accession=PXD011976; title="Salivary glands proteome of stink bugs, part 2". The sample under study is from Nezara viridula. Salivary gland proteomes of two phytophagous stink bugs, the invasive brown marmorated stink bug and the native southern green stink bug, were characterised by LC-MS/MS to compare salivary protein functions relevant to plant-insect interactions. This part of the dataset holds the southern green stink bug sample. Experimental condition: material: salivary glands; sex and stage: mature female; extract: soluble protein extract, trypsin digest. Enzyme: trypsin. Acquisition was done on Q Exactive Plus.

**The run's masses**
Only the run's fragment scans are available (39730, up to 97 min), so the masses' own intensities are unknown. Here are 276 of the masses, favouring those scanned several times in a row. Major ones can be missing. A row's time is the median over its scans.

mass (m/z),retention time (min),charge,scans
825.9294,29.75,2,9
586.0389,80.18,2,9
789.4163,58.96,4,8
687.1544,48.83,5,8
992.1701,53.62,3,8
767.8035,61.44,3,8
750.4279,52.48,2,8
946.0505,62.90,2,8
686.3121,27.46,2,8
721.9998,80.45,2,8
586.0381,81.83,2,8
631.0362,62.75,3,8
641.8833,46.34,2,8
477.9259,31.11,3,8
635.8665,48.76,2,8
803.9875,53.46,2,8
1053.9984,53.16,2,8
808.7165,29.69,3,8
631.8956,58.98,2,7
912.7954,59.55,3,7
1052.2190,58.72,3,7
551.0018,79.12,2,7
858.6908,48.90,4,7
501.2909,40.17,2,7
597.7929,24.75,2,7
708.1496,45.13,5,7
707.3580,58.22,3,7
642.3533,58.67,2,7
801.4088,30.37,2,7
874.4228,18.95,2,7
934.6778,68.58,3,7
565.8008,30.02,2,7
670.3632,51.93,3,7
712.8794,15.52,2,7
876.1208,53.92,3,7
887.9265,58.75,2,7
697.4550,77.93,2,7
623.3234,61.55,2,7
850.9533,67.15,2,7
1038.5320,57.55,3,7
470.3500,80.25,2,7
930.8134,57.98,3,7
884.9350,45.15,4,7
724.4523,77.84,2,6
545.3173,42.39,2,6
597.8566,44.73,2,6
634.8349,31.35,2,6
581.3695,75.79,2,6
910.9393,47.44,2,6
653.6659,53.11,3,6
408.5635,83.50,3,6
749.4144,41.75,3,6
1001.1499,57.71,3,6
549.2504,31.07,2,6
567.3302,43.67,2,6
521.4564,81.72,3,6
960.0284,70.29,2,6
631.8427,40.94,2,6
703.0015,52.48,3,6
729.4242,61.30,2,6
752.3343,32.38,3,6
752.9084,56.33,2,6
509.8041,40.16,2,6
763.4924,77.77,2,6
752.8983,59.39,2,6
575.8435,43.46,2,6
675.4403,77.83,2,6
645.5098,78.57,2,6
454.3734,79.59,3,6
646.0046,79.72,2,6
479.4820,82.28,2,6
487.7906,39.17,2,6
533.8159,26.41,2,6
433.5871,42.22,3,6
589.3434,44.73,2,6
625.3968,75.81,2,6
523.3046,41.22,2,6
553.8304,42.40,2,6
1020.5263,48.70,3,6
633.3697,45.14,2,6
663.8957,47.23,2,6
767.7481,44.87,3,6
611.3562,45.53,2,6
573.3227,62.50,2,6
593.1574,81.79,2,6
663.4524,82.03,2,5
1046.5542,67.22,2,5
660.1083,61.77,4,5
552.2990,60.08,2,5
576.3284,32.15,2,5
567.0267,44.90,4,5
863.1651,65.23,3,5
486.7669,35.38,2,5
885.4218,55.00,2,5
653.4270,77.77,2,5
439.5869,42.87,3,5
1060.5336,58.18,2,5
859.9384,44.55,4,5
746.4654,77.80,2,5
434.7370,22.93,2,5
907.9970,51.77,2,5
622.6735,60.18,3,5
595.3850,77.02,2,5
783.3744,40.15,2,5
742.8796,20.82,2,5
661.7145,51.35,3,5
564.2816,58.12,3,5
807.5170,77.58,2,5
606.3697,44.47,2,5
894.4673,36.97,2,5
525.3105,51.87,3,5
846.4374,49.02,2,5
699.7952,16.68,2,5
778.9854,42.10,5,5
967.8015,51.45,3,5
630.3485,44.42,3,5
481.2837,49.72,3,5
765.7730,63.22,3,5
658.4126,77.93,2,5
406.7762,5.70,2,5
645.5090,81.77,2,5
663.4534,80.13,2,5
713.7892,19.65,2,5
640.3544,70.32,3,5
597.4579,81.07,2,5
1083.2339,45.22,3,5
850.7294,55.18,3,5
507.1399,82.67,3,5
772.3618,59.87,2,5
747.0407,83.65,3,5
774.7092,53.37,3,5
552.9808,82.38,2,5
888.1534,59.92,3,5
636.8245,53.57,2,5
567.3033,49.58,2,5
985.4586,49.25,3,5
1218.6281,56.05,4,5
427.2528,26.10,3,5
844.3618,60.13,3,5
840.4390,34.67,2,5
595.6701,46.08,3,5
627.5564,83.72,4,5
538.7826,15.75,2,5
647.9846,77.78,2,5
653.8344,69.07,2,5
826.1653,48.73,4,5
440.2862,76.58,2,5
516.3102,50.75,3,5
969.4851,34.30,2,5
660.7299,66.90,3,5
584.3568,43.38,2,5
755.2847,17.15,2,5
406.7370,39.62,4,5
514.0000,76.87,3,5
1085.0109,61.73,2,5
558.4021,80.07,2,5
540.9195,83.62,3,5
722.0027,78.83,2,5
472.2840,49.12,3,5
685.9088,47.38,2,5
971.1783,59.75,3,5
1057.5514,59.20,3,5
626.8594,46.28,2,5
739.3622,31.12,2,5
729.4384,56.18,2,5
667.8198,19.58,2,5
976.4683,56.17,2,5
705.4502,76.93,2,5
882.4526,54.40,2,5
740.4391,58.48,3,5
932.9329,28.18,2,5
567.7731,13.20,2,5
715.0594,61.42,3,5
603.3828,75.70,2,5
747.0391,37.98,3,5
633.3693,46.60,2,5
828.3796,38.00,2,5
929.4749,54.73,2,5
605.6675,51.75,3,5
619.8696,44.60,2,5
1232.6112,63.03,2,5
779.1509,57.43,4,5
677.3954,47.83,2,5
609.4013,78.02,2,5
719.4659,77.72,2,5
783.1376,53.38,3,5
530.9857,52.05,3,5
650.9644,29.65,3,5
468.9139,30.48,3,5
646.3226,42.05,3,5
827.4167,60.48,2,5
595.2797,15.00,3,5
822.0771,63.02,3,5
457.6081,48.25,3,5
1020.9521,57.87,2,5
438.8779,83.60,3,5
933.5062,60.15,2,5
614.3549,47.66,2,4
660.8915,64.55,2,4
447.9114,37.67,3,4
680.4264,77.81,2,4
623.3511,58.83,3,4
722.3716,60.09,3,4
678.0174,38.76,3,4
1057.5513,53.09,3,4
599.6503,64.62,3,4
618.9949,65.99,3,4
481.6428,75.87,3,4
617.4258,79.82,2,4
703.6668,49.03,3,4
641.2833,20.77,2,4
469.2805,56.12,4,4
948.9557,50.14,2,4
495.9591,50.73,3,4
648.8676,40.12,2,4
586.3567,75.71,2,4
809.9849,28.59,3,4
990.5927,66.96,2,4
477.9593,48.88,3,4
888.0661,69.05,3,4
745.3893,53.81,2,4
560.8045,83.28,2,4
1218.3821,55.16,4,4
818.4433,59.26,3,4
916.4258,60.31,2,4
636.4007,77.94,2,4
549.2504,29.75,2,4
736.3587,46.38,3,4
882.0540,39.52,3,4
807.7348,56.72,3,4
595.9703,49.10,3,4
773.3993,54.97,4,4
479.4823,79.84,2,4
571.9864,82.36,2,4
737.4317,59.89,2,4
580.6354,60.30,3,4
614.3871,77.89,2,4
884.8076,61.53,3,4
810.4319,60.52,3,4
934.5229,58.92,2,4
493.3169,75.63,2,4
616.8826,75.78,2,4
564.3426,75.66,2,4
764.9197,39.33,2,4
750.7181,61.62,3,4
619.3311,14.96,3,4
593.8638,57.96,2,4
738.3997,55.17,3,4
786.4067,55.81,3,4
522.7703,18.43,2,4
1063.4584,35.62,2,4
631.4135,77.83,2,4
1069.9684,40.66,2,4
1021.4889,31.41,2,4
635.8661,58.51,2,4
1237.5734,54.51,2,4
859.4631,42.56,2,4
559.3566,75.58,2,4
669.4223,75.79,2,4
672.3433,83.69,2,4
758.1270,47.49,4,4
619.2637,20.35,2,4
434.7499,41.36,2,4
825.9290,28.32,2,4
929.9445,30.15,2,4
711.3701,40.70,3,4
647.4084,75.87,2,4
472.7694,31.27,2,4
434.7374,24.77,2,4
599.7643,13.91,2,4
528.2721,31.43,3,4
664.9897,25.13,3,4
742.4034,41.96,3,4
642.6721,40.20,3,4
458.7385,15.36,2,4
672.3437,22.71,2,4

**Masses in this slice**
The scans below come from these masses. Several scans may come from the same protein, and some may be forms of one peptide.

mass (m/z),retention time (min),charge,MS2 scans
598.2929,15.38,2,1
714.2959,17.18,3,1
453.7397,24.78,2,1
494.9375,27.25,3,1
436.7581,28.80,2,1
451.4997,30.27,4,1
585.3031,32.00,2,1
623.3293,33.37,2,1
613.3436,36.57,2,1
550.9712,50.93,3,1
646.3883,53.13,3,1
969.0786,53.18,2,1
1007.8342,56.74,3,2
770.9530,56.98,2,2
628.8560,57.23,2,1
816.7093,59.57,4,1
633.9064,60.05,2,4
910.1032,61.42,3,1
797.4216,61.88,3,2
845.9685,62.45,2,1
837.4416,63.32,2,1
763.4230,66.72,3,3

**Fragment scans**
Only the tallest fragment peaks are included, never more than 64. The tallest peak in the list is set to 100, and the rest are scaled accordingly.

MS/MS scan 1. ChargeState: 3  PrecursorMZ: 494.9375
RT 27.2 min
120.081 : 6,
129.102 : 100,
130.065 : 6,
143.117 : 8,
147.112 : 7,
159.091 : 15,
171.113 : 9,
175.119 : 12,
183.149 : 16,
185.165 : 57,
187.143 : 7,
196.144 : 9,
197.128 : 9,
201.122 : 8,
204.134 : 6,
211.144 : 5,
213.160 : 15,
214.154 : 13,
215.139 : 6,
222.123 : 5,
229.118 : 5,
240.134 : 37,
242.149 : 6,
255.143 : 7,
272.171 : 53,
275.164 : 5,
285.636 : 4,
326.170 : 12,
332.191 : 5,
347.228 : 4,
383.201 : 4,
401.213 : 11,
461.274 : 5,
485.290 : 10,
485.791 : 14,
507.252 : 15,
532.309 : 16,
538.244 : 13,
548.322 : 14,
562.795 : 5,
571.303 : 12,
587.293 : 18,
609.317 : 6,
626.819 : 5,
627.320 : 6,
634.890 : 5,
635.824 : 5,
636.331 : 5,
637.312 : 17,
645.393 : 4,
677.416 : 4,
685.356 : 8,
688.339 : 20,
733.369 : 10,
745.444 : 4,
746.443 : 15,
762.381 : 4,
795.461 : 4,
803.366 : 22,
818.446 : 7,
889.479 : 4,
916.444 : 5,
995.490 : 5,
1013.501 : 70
Likeliest peptide: IVEKPIDTWEPR
Estimated probability: 99%
Other contenders: none
Fragment ions: 159.091: W immonium; 175.119: y1; 183.149: int PI-CO; 185.165: a2; 201.122: int VE-CO; 211.144: int PI; 213.160: b2; 229.118: int VE; 255.143: y2-NH3; 272.171: y2; 285.636: y4-NH3++; 326.170: int PID; 383.201: y3-H2O; 401.213: y3; 507.252: y8++; 562.795: y9-NH3++; 571.303: y9++; 587.293: y4; 626.819: y10-H2O++; 627.320: y10-H2O++ 13C; 635.824: y10++; 636.331: y10++ 13C; 685.356: y11++; 688.339: y5; 795.461: b7; 803.366: y6; 916.444: y7; 995.490: y8-H2O; 1013.501: y8

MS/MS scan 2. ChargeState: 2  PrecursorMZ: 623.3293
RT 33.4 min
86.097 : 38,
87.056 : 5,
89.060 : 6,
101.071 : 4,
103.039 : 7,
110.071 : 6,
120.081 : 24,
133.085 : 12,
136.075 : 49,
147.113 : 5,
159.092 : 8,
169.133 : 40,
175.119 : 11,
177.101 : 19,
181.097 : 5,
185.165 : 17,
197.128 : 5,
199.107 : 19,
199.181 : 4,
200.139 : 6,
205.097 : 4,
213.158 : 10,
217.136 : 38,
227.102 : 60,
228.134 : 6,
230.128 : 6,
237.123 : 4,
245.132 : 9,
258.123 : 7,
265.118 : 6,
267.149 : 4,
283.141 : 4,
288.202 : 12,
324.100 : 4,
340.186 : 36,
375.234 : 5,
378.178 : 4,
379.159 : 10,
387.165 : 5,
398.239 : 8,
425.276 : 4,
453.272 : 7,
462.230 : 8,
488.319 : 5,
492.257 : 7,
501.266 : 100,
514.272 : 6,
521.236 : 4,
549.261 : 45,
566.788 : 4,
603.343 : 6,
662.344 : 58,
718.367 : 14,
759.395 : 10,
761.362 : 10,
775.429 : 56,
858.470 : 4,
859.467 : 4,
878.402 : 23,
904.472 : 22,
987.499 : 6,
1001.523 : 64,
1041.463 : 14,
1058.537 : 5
Likeliest peptide: LMPEIISSAER
Estimated probability: 99%
Other contenders: none
Fragment ions: 86.097: L/I immonium; 175.119: y1; 199.107: int PE-CO; 217.136: a2; 227.102: int PE; 245.132: b2; 340.186: int PEI; 453.272: int PEII; 462.230: y4; 492.257: y9-H2O++; 501.266: y9++; 549.261: y5; 566.788: y10++; 662.344: y6; 775.429: y7; 904.472: y8; 1001.523: y9

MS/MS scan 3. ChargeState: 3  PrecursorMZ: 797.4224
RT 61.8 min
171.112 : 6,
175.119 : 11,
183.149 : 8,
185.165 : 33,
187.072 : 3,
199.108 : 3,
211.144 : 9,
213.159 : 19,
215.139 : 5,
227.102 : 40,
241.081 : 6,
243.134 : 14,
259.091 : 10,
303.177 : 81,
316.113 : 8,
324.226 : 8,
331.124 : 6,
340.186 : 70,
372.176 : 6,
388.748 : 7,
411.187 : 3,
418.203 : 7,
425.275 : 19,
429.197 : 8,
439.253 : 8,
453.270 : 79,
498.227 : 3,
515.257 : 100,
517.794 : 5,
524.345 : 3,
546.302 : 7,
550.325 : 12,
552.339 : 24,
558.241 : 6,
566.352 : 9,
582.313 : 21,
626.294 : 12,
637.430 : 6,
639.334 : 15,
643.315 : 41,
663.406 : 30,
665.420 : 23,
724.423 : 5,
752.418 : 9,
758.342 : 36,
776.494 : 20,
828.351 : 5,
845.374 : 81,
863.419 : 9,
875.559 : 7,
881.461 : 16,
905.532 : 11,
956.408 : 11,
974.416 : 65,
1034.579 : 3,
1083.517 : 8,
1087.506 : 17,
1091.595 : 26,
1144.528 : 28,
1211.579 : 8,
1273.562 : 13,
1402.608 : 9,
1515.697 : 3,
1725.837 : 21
Likeliest peptide: VLPEIIPILEEGLESDQPDQR
Estimated probability: 99%
Other contenders: none
Fragment ions: 171.112: int GL; 175.119: y1; 183.149: int LP-CO; 185.165: a2; 187.072: int EG; 199.108: int PE-CO; 211.144: int LP; 213.159: b2; 215.139: int EI-CO; 227.102: int PE; 241.081: int EE-H2O; 243.134: int EI; 259.091: int EE; 303.177: y2; 316.113: int EEG; 324.226: int IIP; 331.124: int SDQ; 340.186: int LPE; 372.176: int LEE; 418.203: y3; 429.197: int LEEG; 439.253: b4; 453.270: int LPEI; 498.227: y4-NH3; 515.257: y4; 524.345: a5; 550.325: int PEIIP; 552.339: b5; 582.313: int PILEE; 626.294: y5-NH3; 637.430: a6; 639.334: int PILEEG; 643.315: y5; 663.406: int PEIIPI; 665.420: b6; 758.342: y6; 828.351: y7-NH3; 845.374: y7; 863.419: y15++; 875.559: b8; 956.408: y8-H2O; 974.416: y8; 1087.506: y9; 1144.528: y10; 1273.562: y11; 1402.608: y12; 1515.697: y13; 1725.837: y15

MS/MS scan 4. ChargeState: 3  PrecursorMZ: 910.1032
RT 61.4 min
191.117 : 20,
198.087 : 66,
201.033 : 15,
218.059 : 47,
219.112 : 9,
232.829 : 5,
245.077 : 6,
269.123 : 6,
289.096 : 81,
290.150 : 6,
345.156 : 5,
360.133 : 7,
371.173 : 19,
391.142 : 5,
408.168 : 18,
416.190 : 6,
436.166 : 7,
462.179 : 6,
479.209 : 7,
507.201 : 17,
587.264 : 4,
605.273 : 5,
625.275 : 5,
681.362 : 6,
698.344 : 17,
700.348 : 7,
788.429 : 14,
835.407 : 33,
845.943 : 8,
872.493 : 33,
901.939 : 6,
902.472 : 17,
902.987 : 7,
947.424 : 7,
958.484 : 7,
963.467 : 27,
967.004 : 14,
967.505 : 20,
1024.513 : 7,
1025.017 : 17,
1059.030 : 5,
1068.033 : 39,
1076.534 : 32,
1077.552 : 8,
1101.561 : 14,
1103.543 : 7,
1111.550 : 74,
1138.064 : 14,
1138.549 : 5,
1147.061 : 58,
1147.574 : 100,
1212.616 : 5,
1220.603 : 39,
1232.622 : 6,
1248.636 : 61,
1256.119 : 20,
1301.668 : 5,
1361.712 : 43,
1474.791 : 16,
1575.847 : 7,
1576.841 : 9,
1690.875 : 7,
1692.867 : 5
Likeliest peptide: GC[+57.0215]AFASSDELDTLLTALQHSSSYVR
Estimated probability: 99%
Other contenders: none
Fragment ions: 191.117: int AF-CO; 218.059: b2; 219.112: int AF; 245.077: int DE; 289.096: b3; 290.150: int AFA; 408.168: a4; 436.166: b4; 479.209: a5; 507.201: b5; 681.362: y12++; 698.344: y6; 788.429: y14++; 835.407: y7; 845.943: y15++; 902.472: y16++; 958.484: y17-NH3++; 963.467: y8; 967.004: y17++; 967.505: y17++ 13C; 1024.513: y18++; 1025.017: y18++ 13C; 1059.030: y19-H2O++; 1068.033: y19++; 1076.534: y9; 1111.550: y20++; 1138.064: y21-H2O++; 1138.549: y21-NH3++; 1147.061: y21++; 1147.574: y10; 1220.603: y22++; 1248.636: y11; 1256.119: y23++; 1361.712: y12; 1474.791: y13; 1575.847: y14; 1576.841: y14 13C; 1690.875: y15

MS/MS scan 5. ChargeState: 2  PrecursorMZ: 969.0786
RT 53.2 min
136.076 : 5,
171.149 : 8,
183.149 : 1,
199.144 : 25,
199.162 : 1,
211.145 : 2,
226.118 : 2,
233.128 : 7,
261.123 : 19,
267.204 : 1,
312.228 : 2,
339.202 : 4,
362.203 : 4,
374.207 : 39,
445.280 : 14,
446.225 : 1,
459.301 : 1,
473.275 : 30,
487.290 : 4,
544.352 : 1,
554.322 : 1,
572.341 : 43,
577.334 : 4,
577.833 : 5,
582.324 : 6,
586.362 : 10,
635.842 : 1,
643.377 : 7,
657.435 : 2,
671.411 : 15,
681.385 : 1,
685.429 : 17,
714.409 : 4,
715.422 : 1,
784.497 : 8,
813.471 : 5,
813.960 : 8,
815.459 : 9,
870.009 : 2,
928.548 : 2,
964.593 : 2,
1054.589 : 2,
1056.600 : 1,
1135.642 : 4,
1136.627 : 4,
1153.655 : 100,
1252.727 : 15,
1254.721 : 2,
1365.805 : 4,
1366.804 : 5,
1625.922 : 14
Likeliest peptide: VVLPYLVPQLTAAPINTK
Estimated probability: 99%
Other contenders: none
Fragment ions: 136.076: Y immonium; 171.149: a2; 183.149: int LP-CO; 199.144: b2; 211.145: int LP; 226.118: int PQ; 233.128: int PY-CO; 261.123: int PY; 312.228: b3; 339.202: int PQL; 362.203: y3; 374.207: int LPY; 473.275: int VLPY; 487.290: int LPYL; 544.352: a5; 572.341: b5; 577.334: y11++; 577.833: y11++ 13C; 582.324: int PQLTAA; 643.377: y6; 657.435: a6; 685.429: b6; 714.409: y7; 784.497: b7; 813.471: y15++; 815.459: y8; 870.009: y16++; 928.548: y9; 1056.600: y10; 1135.642: y11-H2O; 1136.627: y11-NH3; 1153.655: y11; 1252.727: y12; 1365.805: b13; 1366.804: b13 13C; 1625.922: y15

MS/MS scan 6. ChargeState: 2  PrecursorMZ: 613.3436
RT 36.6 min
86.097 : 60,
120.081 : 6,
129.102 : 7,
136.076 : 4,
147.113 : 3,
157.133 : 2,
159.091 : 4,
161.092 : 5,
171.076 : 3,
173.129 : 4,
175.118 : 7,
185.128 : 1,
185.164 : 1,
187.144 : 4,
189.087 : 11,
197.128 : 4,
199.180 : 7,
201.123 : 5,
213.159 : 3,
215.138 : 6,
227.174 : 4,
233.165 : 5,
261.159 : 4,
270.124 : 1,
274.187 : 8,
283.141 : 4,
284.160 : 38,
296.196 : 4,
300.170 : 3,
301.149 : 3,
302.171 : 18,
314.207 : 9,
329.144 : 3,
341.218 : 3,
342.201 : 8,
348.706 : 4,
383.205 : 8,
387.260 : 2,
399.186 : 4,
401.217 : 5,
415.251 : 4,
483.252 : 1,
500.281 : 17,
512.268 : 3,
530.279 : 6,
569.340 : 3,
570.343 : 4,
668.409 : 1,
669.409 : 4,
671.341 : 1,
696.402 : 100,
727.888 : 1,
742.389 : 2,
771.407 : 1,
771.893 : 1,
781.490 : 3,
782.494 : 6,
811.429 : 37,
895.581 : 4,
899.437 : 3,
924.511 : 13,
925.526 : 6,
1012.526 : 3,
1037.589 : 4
Likeliest peptide: TSLLDPVPEVR
Estimated probability: 99%
Other contenders: none
Fragment ions: 86.097: L/I immonium; 161.092: a2; 171.076: b2-H2O; 173.129: int SL-CO; 175.118: y1; 189.087: b2; 197.128: int PV; 199.180: int LL-CO; 201.123: int SL; 227.174: int LL; 274.187: y2; 284.160: b3-H2O; 296.196: int SLL-H2O; 302.171: b3; 314.207: int SLL; 342.201: int LLD; 348.706: y6++; 387.260: a4; 415.251: b4; 483.252: y4-NH3; 500.281: y4; 512.268: b5-H2O; 530.279: b5; 696.402: y6; 811.429: y7; 924.511: y8; 1037.589: y9

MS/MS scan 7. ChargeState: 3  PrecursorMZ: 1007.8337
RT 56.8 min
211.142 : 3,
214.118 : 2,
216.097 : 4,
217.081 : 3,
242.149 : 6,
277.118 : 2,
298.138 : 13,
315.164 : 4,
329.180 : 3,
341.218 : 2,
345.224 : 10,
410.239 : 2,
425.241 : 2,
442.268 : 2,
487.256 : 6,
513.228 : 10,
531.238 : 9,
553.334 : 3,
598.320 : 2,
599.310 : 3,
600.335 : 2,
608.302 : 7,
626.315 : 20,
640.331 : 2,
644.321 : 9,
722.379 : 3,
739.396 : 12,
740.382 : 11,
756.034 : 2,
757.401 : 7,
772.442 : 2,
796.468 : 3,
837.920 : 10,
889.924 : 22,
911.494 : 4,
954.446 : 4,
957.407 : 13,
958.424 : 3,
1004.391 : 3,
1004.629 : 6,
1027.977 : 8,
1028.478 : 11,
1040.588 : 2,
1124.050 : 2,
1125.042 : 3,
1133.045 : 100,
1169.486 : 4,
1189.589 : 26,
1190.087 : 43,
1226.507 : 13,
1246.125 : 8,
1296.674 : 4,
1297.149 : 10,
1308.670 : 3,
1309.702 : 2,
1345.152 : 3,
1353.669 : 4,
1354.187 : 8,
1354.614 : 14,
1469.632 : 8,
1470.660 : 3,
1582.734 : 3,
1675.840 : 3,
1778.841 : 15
Likeliest peptide: DTVNTLLPIFEPVLDKGPDC[+57.0215]SSYDAVR
Estimated probability: 99%
Other contenders: none
Fragment ions: 211.142: int LP; 214.118: int VN; 216.097: int NT; 217.081: b2; 277.118: int FE; 298.138: b3-H2O; 315.164: int TVN; 329.180: int NTL; 345.224: y3; 425.241: int PVLD; 442.268: int NTLL; 487.256: int PIFE; 513.228: b5-H2O; 531.238: b5; 553.334: int PVLDK; 626.315: b6-H2O; 644.321: b6; 739.396: b7-H2O; 740.382: b7-NH3; 757.401: b7; 889.924: y16++; 954.446: y17++; 957.407: y8; 1027.977: y18++; 1028.478: y18++ 13C; 1124.050: y20-H2O++; 1133.045: y20++; 1169.486: y10; 1189.589: y21++; 1190.087: y21++ 13C; 1226.507: y11; 1246.125: y22++; 1296.674: y23++; 1345.152: y24-NH3++; 1353.669: y24++; 1354.614: y12; 1469.632: y13; 1582.734: y14; 1778.841: y16

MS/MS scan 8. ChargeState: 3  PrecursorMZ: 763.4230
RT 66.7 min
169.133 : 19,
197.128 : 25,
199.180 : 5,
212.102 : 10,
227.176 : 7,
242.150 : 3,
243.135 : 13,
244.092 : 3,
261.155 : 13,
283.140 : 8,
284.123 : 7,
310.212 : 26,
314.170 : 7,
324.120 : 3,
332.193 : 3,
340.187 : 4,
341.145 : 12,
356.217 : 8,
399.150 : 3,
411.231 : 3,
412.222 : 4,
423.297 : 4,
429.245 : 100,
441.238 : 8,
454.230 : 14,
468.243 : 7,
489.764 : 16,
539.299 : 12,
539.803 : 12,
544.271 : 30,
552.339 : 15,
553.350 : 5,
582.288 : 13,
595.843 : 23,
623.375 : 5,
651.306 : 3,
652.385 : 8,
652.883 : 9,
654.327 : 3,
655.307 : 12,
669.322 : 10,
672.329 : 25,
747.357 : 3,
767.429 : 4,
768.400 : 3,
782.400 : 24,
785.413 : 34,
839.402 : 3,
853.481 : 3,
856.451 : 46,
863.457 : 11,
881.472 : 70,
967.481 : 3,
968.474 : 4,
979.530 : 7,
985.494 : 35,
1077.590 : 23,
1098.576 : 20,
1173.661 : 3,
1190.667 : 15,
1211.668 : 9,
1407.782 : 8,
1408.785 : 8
Likeliest peptide: NPEIQSIVPVLLEALQDPANK
Estimated probability: 95%
Other contenders: none
Fragment ions: 169.133: int VP-CO; 197.128: int VP; 199.180: int LL-CO; 212.102: b2; 227.176: int LL; 242.150: int IQ; 243.135: int EI; 244.092: int QD; 261.155: y2; 283.140: int PAN; 284.123: int DPA; 310.212: int IVP; 314.170: int LEA; 324.120: b3-NH3; 332.193: y3; 340.187: int PEI; 341.145: b3; 356.217: int LLE; 411.231: y4-H2O; 412.222: y4-NH3; 423.297: int PVLL; 429.245: y4; 454.230: b4; 468.243: int PEIQ; 544.271: y5; 552.339: int PVLLE; 582.288: b5; 623.375: int PVLLEA; 651.306: b6-H2O; 655.307: y6-NH3; 669.322: b6; 672.329: y6; 782.400: b7; 785.413: y7; 853.481: a8; 856.451: y8; 863.457: b8-H2O; 881.472: b8; 967.481: y9-H2O; 968.474: y9-NH3; 985.494: y9; 1077.590: b10; 1098.576: y10; 1190.667: b11; 1211.668: y11; 1407.782: y13; 1408.785: y13 13C

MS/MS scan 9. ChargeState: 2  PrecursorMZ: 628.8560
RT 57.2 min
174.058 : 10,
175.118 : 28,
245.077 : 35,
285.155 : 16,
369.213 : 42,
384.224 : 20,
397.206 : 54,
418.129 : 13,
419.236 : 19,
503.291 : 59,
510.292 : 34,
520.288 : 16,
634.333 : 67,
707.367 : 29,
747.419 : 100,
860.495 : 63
Likeliest peptide: [-17.0265]-QSVVILMGSLAR
Estimated probability: 90%
Other contenders: none
Fragment ions: 175.118: y1; 369.213: a4; 397.206: b4; 503.291: y5; 510.292: b5; 634.333: y6; 747.419: y7; 860.495: y8

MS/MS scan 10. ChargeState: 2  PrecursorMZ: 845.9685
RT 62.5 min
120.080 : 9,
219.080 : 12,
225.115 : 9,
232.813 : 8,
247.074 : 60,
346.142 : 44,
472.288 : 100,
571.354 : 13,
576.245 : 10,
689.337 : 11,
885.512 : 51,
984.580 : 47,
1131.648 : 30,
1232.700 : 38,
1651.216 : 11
Likeliest peptide: DMVLTFVNSLVPTVR
Estimated probability: 90%
Other contenders: none
Fragment ions: 120.080: F immonium; 219.080: a2; 247.074: b2; 346.142: b3; 472.288: y4; 571.354: y5; 689.337: b6-H2O; 885.512: y8; 984.580: y9; 1131.648: y10; 1232.700: y11

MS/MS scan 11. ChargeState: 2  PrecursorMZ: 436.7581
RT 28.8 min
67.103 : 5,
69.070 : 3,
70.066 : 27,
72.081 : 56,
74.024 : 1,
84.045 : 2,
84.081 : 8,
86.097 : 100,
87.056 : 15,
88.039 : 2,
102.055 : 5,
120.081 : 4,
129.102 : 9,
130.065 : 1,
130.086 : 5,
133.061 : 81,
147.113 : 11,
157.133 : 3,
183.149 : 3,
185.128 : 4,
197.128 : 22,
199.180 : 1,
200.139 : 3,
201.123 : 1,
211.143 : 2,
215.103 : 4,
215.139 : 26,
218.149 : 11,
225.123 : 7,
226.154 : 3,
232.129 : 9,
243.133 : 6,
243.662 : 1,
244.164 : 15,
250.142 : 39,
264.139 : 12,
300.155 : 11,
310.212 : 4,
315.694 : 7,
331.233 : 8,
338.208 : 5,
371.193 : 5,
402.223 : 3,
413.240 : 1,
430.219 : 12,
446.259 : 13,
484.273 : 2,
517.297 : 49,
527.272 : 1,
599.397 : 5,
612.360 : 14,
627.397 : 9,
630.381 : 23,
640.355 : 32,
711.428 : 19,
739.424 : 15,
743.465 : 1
Likeliest peptide: EIIADLAK
Estimated probability: 65%
Other contenders: ELIADLAK - 35%
These differ only by I and L, which have the same mass.
Fragment ions for the leading candidate: 84.045: E-H2O immonium; 84.081: K-NH3 immonium; 86.097: L/I immonium; 88.039: D immonium; 102.055: a1; 129.102: y1-H2O; 130.086: y1-NH3; 147.113: y1; 200.139: y2-H2O; 201.123: y2-NH3; 215.139: a2; 218.149: y2; 225.123: b2-H2O; 243.133: b2; 300.155: int IAD; 315.694: y6++; 331.233: y3; 338.208: b3-H2O; 371.193: int ADLA; 413.240: int IIAD; 446.259: y4; 517.297: y5; 630.381: y6; 743.465: y7

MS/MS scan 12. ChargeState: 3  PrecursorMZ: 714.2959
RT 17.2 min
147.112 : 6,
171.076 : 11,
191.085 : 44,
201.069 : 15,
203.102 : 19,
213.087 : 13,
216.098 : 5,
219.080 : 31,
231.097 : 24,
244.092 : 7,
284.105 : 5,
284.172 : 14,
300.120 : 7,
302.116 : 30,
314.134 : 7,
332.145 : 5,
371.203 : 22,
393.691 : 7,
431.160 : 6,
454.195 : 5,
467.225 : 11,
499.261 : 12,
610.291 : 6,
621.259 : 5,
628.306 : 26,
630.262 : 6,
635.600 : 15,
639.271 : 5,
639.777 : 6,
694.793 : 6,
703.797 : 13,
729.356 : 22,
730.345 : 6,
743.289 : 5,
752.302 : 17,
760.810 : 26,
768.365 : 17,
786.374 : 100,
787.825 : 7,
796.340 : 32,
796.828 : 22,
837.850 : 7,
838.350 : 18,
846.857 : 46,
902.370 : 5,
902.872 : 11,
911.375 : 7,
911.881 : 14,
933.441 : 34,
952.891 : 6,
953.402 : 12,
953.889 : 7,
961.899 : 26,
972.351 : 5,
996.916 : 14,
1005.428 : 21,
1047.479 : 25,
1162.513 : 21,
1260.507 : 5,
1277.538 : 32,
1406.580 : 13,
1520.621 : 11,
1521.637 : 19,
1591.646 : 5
Likeliest peptide: MSTETANEDDNFGTEQSHK
Estimated probability: 99%
Other contenders: none
Fragment ions: 147.112: y1; 191.085: a2; 201.069: b2-H2O; 203.102: int TE-CO; 213.087: int TE-H2O; 216.098: int QS; 219.080: b2; 231.097: int TE; 244.092: int NE; 284.172: y2; 302.116: b3-H2O; 314.134: int TET-H2O; 332.145: int TET; 371.203: y3; 393.691: y7++; 431.160: b4-H2O; 467.225: y8++; 499.261: y4; 610.291: y5-H2O; 621.259: b6; 628.306: y5; 630.262: y11-H2O++; 639.271: y11++; 639.777: y11++ 13C; 694.793: y12-H2O++; 703.797: y12++; 729.356: y6; 752.302: y13-NH3++; 760.810: y13++; 768.365: y7-H2O; 786.374: y7; 787.825: y14-NH3++; 796.340: y14++; 837.850: y15-H2O++; 838.350: y15-NH3++; 846.857: y15++; 902.370: y16-H2O++; 902.872: y16-NH3++; 911.375: y16++; 911.881: y16++ 13C; 933.441: y8; 952.891: y17-H2O++; 953.402: y17-NH3++; 961.899: y17++; 996.916: y18-NH3++; 1005.428: y18++; 1047.479: y9; 1162.513: y10; 1260.507: y11-NH3; 1277.538: y11; 1406.580: y12; 1520.621: y13; 1521.637: y13 13C; 1591.646: y14

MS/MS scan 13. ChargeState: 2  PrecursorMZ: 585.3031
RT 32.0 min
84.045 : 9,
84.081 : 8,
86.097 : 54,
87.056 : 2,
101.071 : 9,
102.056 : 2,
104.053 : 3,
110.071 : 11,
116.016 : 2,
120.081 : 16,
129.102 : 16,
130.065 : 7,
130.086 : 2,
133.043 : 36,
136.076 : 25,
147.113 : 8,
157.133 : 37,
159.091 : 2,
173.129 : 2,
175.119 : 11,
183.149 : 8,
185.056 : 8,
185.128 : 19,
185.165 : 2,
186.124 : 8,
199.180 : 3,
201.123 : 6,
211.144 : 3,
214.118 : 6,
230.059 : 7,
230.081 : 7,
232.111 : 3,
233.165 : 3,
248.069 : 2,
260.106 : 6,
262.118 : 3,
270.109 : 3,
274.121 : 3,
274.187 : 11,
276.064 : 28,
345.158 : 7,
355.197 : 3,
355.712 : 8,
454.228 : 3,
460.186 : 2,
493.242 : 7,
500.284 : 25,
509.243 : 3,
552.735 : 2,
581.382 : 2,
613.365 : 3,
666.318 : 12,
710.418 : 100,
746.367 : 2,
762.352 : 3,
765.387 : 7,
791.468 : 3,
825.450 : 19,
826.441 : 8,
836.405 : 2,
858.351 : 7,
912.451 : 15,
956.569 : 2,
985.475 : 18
Likeliest peptide: ALC[+57.0215]DPLPEVR
Estimated probability: 99%
Other contenders: none
Fragment ions: 84.045: E-H2O immonium; 86.097: L/I immonium; 102.056: E immonium; 133.043: C(cam) immonium; 157.133: a2; 175.119: y1; 183.149: int PL-CO; 185.128: b2; 211.144: int PL; 248.069: int C[+57.0215]D-CO; 274.121: int LC[+57.0215]; 274.187: y2; 276.064: int C[+57.0215]D; 345.158: b3; 355.712: y6++; 460.186: b4; 493.242: y8++; 500.284: y4; 613.365: y5; 710.418: y6; 825.450: y7; 985.475: y8

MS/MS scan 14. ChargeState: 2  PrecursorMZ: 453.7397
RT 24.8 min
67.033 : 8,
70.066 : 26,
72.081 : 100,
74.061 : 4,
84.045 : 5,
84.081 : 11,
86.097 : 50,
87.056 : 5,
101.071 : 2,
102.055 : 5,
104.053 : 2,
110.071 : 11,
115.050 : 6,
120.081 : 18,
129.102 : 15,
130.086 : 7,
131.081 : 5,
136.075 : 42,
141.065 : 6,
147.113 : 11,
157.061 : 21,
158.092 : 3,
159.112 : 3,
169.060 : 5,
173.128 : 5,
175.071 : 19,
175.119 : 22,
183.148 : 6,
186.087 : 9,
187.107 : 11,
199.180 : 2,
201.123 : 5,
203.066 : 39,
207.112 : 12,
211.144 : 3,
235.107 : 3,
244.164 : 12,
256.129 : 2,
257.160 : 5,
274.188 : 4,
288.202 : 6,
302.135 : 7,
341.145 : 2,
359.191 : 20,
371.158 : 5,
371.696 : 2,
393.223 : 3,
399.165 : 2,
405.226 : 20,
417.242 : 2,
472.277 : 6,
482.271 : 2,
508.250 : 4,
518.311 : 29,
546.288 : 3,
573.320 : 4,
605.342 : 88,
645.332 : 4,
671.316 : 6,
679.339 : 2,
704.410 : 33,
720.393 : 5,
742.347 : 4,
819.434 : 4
Likeliest peptide: SDVSLMVR
Estimated probability: 99%
Other contenders: none
Fragment ions: 72.081: V immonium; 86.097: L/I immonium; 104.053: M immonium; 158.092: y1-NH3; 159.112: int VS-CO; 173.128: int SL-CO; 175.071: a2; 175.119: y1; 187.107: int VS; 201.123: int SL; 203.066: b2; 257.160: y2-NH3; 274.188: y2; 302.135: b3; 371.158: b4-H2O; 405.226: y3; 518.311: y4; 605.342: y5; 704.410: y6; 819.434: y7

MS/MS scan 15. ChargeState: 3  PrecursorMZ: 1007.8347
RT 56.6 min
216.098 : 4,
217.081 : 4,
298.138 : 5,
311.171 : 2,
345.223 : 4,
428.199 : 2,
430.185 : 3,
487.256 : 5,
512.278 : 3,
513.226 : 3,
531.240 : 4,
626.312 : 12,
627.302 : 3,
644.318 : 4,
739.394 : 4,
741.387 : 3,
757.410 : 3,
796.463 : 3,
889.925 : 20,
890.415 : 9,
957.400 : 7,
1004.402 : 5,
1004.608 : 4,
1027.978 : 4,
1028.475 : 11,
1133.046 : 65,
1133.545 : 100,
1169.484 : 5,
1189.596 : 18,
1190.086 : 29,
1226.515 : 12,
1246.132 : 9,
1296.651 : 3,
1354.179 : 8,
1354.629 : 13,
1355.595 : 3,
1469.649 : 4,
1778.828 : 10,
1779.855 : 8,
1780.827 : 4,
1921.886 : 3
The same precursor as scan 7 and at about the same time. Recurring here: that scan's y13, y16, y16++, y18++, y20++, y21++, y22++ and y23++.
Likeliest peptide: DTVNTLLPIFEPVLDKGPDC[+57.0215]SSYDAVR
Estimated probability: 99%
Other contenders: none
Fragment ions: 216.098: int NT; 217.081: b2; 298.138: b3-H2O; 345.223: y3; 430.185: b4; 487.256: int PIFE; 513.226: b5-H2O; 531.240: b5; 626.312: b6-H2O; 627.302: b6-NH3; 644.318: b6; 739.394: b7-H2O; 757.410: b7; 889.925: y16++; 957.400: y8; 1027.978: y18++; 1133.046: y20++; 1133.545: y20++ 13C; 1169.484: y10; 1189.596: y21++; 1226.515: y11; 1246.132: y22++; 1296.651: y23++; 1354.629: y12; 1469.649: y13; 1778.828: y16

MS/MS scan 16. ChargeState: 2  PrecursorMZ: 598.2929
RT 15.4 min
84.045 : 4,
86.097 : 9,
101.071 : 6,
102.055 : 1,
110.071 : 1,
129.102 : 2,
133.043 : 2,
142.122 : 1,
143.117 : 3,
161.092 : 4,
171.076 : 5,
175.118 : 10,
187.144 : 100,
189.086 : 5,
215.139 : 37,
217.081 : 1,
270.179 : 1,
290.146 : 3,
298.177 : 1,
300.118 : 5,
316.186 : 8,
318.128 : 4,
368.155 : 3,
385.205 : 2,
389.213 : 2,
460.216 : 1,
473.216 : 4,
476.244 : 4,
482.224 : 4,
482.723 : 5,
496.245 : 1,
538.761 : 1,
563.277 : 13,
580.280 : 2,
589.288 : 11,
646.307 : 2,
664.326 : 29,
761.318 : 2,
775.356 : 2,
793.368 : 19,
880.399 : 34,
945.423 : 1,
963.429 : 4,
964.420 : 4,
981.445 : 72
Likeliest peptide: TLTSETSSVDR
Estimated probability: 99%
Other contenders: none
Fragment ions: 84.045: E-H2O immonium; 86.097: L/I immonium; 102.055: E immonium; 161.092: int TS-CO; 171.076: int TS-H2O; 175.118: y1; 187.144: a2; 189.086: int TS; 215.139: b2; 217.081: int SE; 290.146: y2; 298.177: b3-H2O; 300.118: int TSE-H2O; 316.186: b3; 318.128: int TSE; 385.205: b4-H2O; 389.213: y3; 476.244: y4; 482.224: y9-H2O++; 482.723: y9-H2O++ 13C; 538.761: y10-H2O++; 563.277: y5; 589.288: precursor-H2O++; 664.326: y6; 775.356: y7-H2O; 793.368: y7; 880.399: y8; 963.429: y9-H2O; 964.420: y9-NH3; 981.445: y9

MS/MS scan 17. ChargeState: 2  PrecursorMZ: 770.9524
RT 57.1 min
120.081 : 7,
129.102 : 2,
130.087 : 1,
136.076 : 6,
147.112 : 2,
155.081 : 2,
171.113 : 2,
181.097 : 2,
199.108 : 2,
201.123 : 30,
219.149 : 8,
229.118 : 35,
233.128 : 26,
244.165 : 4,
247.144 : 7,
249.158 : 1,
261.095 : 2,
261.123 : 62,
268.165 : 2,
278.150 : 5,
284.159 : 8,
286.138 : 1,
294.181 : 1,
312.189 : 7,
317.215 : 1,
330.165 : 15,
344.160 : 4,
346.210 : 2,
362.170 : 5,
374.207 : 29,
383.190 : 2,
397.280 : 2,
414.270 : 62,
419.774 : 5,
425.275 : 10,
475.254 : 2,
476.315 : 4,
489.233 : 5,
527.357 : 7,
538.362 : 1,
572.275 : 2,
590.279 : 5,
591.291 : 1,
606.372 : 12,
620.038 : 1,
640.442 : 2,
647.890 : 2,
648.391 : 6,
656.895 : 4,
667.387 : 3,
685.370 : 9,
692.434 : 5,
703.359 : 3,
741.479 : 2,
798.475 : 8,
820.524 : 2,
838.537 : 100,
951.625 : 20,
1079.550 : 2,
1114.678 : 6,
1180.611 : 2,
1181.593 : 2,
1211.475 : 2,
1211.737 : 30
Likeliest peptide: DLTPYLPTIIPGLK
Estimated probability: 99%
Other contenders: none
Fragment ions: 129.102: y1-H2O; 130.087: y1-NH3; 136.076: Y immonium; 147.112: y1; 155.081: int PG; 171.113: int GL; 181.097: int TP-H2O; 199.108: int TP; 201.123: a2; 229.118: b2; 233.128: int PY-CO; 261.123: int PY; 268.165: int IPG; 294.181: int LTP-H2O; 312.189: int LTP; 317.215: y3; 330.165: b3; 344.160: int TPY-H2O; 362.170: int TPY; 374.207: int PYL; 414.270: y4; 419.774: y8++; 425.275: int LPTI; 475.254: int LTPY; 476.315: y9++; 527.357: y5; 572.275: b5-H2O; 590.279: b5; 606.372: y11++; 640.442: y6; 647.890: y12-H2O++; 648.391: y12-NH3++; 656.895: y12++; 703.359: b6; 741.479: y7; 820.524: y8-H2O; 838.537: y8; 951.625: y9; 1114.678: y10; 1211.737: y11

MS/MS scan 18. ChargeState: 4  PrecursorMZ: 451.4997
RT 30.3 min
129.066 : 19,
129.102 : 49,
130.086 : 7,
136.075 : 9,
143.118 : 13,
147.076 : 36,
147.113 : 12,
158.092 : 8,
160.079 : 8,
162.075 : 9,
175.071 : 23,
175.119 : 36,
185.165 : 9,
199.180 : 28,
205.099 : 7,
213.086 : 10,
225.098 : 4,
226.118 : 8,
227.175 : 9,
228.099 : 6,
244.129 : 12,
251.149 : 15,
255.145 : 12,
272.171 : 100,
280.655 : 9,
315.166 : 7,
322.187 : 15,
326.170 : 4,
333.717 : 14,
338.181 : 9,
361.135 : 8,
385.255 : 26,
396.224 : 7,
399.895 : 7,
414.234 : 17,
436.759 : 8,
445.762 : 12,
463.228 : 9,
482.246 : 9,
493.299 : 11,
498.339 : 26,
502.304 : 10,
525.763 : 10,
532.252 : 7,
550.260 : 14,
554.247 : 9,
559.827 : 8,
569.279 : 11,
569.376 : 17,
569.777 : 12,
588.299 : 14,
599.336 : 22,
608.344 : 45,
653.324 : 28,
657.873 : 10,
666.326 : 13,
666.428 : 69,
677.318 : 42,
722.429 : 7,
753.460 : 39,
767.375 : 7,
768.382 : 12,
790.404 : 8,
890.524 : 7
Likeliest peptide: SSADKVPDLHSPALLPR
Estimated probability: 99%
Other contenders: none
Fragment ions: 147.076: a2; 158.092: y1-NH3; 175.071: b2; 175.119: y1; 199.180: int LL-CO; 213.086: int PD; 225.098: int HS; 227.175: int LL; 228.099: b3-H2O; 244.129: int DK; 251.149: int LH; 255.145: y2-NH3; 272.171: y2; 315.166: int ADK; 326.170: int PDL; 333.717: y6++; 338.181: int LHS; 361.135: b4; 385.255: y3; 414.234: int ADKV; 436.759: y8-H2O++; 445.762: y8++; 463.228: int PDLH; 493.299: y9-H2O++; 498.339: y4; 502.304: y9++; 525.763: b10++; 550.260: int PDLHS; 569.279: b11++; 569.376: y5; 569.777: b11++ 13C; 588.299: b6; 599.336: y11-H2O++; 608.344: y11++; 653.324: b13++; 657.873: y12++; 666.428: y6; 753.460: y7; 890.524: y8

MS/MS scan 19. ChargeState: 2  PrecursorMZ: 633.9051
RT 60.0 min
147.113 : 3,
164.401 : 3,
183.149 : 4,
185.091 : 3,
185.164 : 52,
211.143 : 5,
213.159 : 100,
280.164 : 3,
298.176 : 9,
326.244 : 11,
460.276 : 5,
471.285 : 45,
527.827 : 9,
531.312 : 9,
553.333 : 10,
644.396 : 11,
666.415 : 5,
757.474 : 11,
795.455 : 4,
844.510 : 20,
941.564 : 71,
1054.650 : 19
Likeliest peptide: LVLPSLLAALEK
Estimated probability: 99%
Other contenders: none
Fragment ions: 147.113: y1; 183.149: int LP-CO; 185.091: int PS; 185.164: a2; 211.143: int LP; 213.159: b2; 280.164: int LPS-H2O; 298.176: int LPS; 326.244: b3; 460.276: y4; 471.285: y9++; 527.827: y10++; 531.312: y5; 553.333: int PSLLAA; 644.396: y6; 757.474: y7; 844.510: y8; 941.564: y9; 1054.650: y10

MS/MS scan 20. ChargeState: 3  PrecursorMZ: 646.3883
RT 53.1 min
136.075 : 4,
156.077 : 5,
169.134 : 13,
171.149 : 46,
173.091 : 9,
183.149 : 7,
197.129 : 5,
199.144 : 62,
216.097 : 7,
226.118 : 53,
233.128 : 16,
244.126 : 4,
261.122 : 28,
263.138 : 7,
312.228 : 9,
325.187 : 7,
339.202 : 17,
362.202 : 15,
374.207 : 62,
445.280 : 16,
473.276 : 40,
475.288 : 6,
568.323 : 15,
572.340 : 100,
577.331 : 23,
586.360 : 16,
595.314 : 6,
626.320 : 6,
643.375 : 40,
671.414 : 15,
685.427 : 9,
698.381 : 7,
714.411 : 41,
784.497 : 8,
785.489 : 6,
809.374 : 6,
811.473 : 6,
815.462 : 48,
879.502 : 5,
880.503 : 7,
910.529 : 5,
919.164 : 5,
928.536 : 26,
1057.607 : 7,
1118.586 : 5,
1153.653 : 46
The same neutral mass as scan 5, at another charge and at about the same time. Shared peaks include scan 5's b7, y3, y6, y7, y8, y9, y11 and y11++.
Likeliest peptide: VVLPYLVPQLTAAPINTK
Estimated probability: 99%
Other contenders: none
Fragment ions: 136.075: Y immonium; 169.134: int VP-CO; 171.149: a2; 173.091: y3-NH3++; 197.129: int VP; 199.144: b2; 216.097: int NT; 226.118: int PQ; 233.128: int PY-CO; 244.126: int TAA; 261.122: int PY; 312.228: b3; 325.187: int VPQ; 339.202: int PQL; 362.202: y3; 374.207: int LPY; 473.276: int VLPY; 475.288: y4; 568.323: y11-H2O++; 572.340: b5; 577.331: y11++; 643.375: y6; 685.427: b6; 698.381: int PYLVPQ; 714.411: y7; 784.497: b7; 815.462: y8; 910.529: y9-H2O; 928.536: y9; 1153.653: y11

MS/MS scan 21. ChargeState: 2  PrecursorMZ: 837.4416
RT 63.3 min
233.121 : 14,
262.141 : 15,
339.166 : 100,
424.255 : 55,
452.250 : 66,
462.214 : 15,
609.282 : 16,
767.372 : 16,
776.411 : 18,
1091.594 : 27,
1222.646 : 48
Likeliest peptide: [-17.0265]-QLNIMTTLTTAIQDK
Estimated probability: 90%
Other contenders: none
Fragment ions: 262.141: y2; 339.166: b3; 424.255: a4; 452.250: b4; 767.372: b7-H2O; 776.411: y7; 1091.594: y10; 1222.646: y11

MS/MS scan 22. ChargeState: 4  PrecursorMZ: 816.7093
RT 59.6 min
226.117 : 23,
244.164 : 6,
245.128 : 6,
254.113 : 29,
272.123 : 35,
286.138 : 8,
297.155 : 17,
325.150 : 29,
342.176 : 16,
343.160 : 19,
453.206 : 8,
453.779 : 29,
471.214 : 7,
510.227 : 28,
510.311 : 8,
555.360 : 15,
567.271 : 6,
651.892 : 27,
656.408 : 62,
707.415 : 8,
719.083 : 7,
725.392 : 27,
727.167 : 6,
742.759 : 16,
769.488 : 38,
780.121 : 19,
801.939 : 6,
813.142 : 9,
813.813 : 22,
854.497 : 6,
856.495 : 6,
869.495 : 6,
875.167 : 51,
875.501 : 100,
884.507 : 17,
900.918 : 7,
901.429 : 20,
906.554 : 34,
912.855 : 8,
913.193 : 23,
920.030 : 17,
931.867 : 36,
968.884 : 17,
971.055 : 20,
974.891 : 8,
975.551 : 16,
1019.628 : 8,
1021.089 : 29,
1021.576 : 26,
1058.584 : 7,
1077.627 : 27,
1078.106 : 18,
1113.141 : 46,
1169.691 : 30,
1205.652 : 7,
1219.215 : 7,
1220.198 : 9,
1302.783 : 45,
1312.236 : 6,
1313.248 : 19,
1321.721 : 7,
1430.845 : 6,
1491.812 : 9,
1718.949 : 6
Likeliest peptide: EAAAQGLGEVIALTTAHSLQPSVIHITGPLIR
Estimated probability: 99%
Other contenders: none
Fragment ions: 226.117: int QP; 254.113: b3-H2O; 272.123: b3; 286.138: int GEV; 325.150: b4-H2O; 342.176: int AAAQ; 343.160: b4; 453.206: b5-H2O; 453.779: y8++; 471.214: b5; 510.227: b6-H2O; 555.360: y5; 651.892: y12++; 656.408: y6; 707.415: y13-NH3++; 769.488: y7; 780.121: y22+++; 813.142: y23+++; 875.167: y25+++; 875.501: y16-H2O++; 884.507: y16++; 906.554: y8; 912.855: y26+++; 913.193: y26+++ 13C; 920.030: y17++; 931.867: y27+++; 1019.628: y9; 1021.089: y19++; 1077.627: y20++; 1113.141: y21++; 1169.691: y22++; 1205.652: b13-H2O; 1219.215: y23++; 1302.783: y12; 1312.236: y25++; 1430.845: y13

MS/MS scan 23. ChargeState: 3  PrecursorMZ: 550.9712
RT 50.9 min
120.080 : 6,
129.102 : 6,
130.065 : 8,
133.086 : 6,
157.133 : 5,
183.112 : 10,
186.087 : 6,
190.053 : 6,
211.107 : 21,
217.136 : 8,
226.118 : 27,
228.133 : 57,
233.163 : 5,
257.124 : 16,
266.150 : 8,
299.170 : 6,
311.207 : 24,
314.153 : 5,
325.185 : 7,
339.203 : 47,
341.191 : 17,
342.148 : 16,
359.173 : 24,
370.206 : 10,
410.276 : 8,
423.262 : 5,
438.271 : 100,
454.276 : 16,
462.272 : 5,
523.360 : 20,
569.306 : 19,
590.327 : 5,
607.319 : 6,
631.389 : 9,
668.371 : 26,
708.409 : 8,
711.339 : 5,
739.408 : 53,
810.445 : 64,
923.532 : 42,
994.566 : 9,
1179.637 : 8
Likeliest peptide: LNMLNAALAAVDLHGK
Estimated probability: 99%
Other contenders: none
Fragment ions: 129.102: y1-H2O; 186.087: int NA; 211.107: b2-NH3; 228.133: b2; 257.124: int NAA; 299.170: int LNA; 341.191: y3; 342.148: b3-NH3; 359.173: b3; 370.206: y7++; 454.276: y4; 462.272: y9++; 569.306: y5; 590.327: y12++; 668.371: y6; 739.408: y7; 810.445: y8; 923.532: y9; 994.566: y10; 1179.637: y12

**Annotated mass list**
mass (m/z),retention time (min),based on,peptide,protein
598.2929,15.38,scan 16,TLTSETSSVDR,TOG domain-containing protein (A0A9P0HI52)
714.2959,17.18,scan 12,MSTETANEDDNFGTEQSHK,TOG domain-containing protein (A0A9P0HI52)
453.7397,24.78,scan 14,SDVSLMVR,TOG domain-containing protein (A0A9P0HI52)
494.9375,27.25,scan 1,IVEKPIDTWEPR,TOG domain-containing protein (A0A9P0HI52)
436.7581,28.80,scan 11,EIIADLAK (I or L uncertain),TOG domain-containing protein (A0A9P0HI52)
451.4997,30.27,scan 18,SSADKVPDLHSPALLPR,TOG domain-containing protein (A0A9P0HI52)
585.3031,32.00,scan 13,ALC[+57.0215]DPLPEVR,TOG domain-containing protein (A0A9P0HI52)
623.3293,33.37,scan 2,LMPEIISSAER,TOG domain-containing protein (A0A9P0HI52)
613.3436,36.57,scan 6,TSLLDPVPEVR,TOG domain-containing protein (A0A9P0HI52)
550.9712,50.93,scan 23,LNMLNAALAAVDLHGK,TOG domain-containing protein (A0A9P0HI52)
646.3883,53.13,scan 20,VVLPYLVPQLTAAPINTK,TOG domain-containing protein (A0A9P0HI52)
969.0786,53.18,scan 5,VVLPYLVPQLTAAPINTK,TOG domain-containing protein (A0A9P0HI52)
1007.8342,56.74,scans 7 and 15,DTVNTLLPIFEPVLDKGPDC[+57.0215]SSYDAVR,TOG domain-containing protein (A0A9P0HI52)
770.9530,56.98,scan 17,DLTPYLPTIIPGLK,TOG domain-containing protein (A0A9P0HI52)
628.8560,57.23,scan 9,[-17.0265]-QSVVILMGSLAR,TOG domain-containing protein (A0A9P0HI52)
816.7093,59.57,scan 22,EAAAQGLGEVIALTTAHSLQPSVIHITGPLIR,TOG domain-containing protein (A0A9P0HI52)
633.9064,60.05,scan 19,LVLPSLLAALEK,TOG domain-containing protein (A0A9P0HI52)
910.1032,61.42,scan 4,GC[+57.0215]AFASSDELDTLLTALQHSSSYVR,TOG domain-containing protein (A0A9P0HI52)
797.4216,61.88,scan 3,VLPEIIPILEEGLESDQPDQR,TOG domain-containing protein (A0A9P0HI52)
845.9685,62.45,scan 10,DMVLTFVNSLVPTVR,TOG domain-containing protein (A0A9P0HI52)
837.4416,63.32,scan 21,[-17.0265]-QLNIMTTLTTAIQDK,TOG domain-containing protein (A0A9P0HI52)
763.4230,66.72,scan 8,NPEIQSIVPVLLEALQDPANK,TOG domain-containing protein (A0A9P0HI52)

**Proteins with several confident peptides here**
- Scans 1, 2, 3, 4, 5, 6, 7, 8, 9, 10, 11, 12, 13, 14, 15, 16, 17, 18, 19, 20, 21, 22 and 23: 21 peptides of TOG domain-containing protein (NEZAVI_LOCUS11281, A0A9P0HI52). These scans cover residues 999-1015, 1053-1077, 1203-1214, 1231-1238, 1254-1308, 1395-1409, 1477-1488, 1551-1571, 1630-1654, 1683-1693, 1715-1725, 1833-1851, 1874-1881, 1940-1960, 1977-1991, 1993-2002, 2057-2074 and 2260-2291 of its 2648 residues.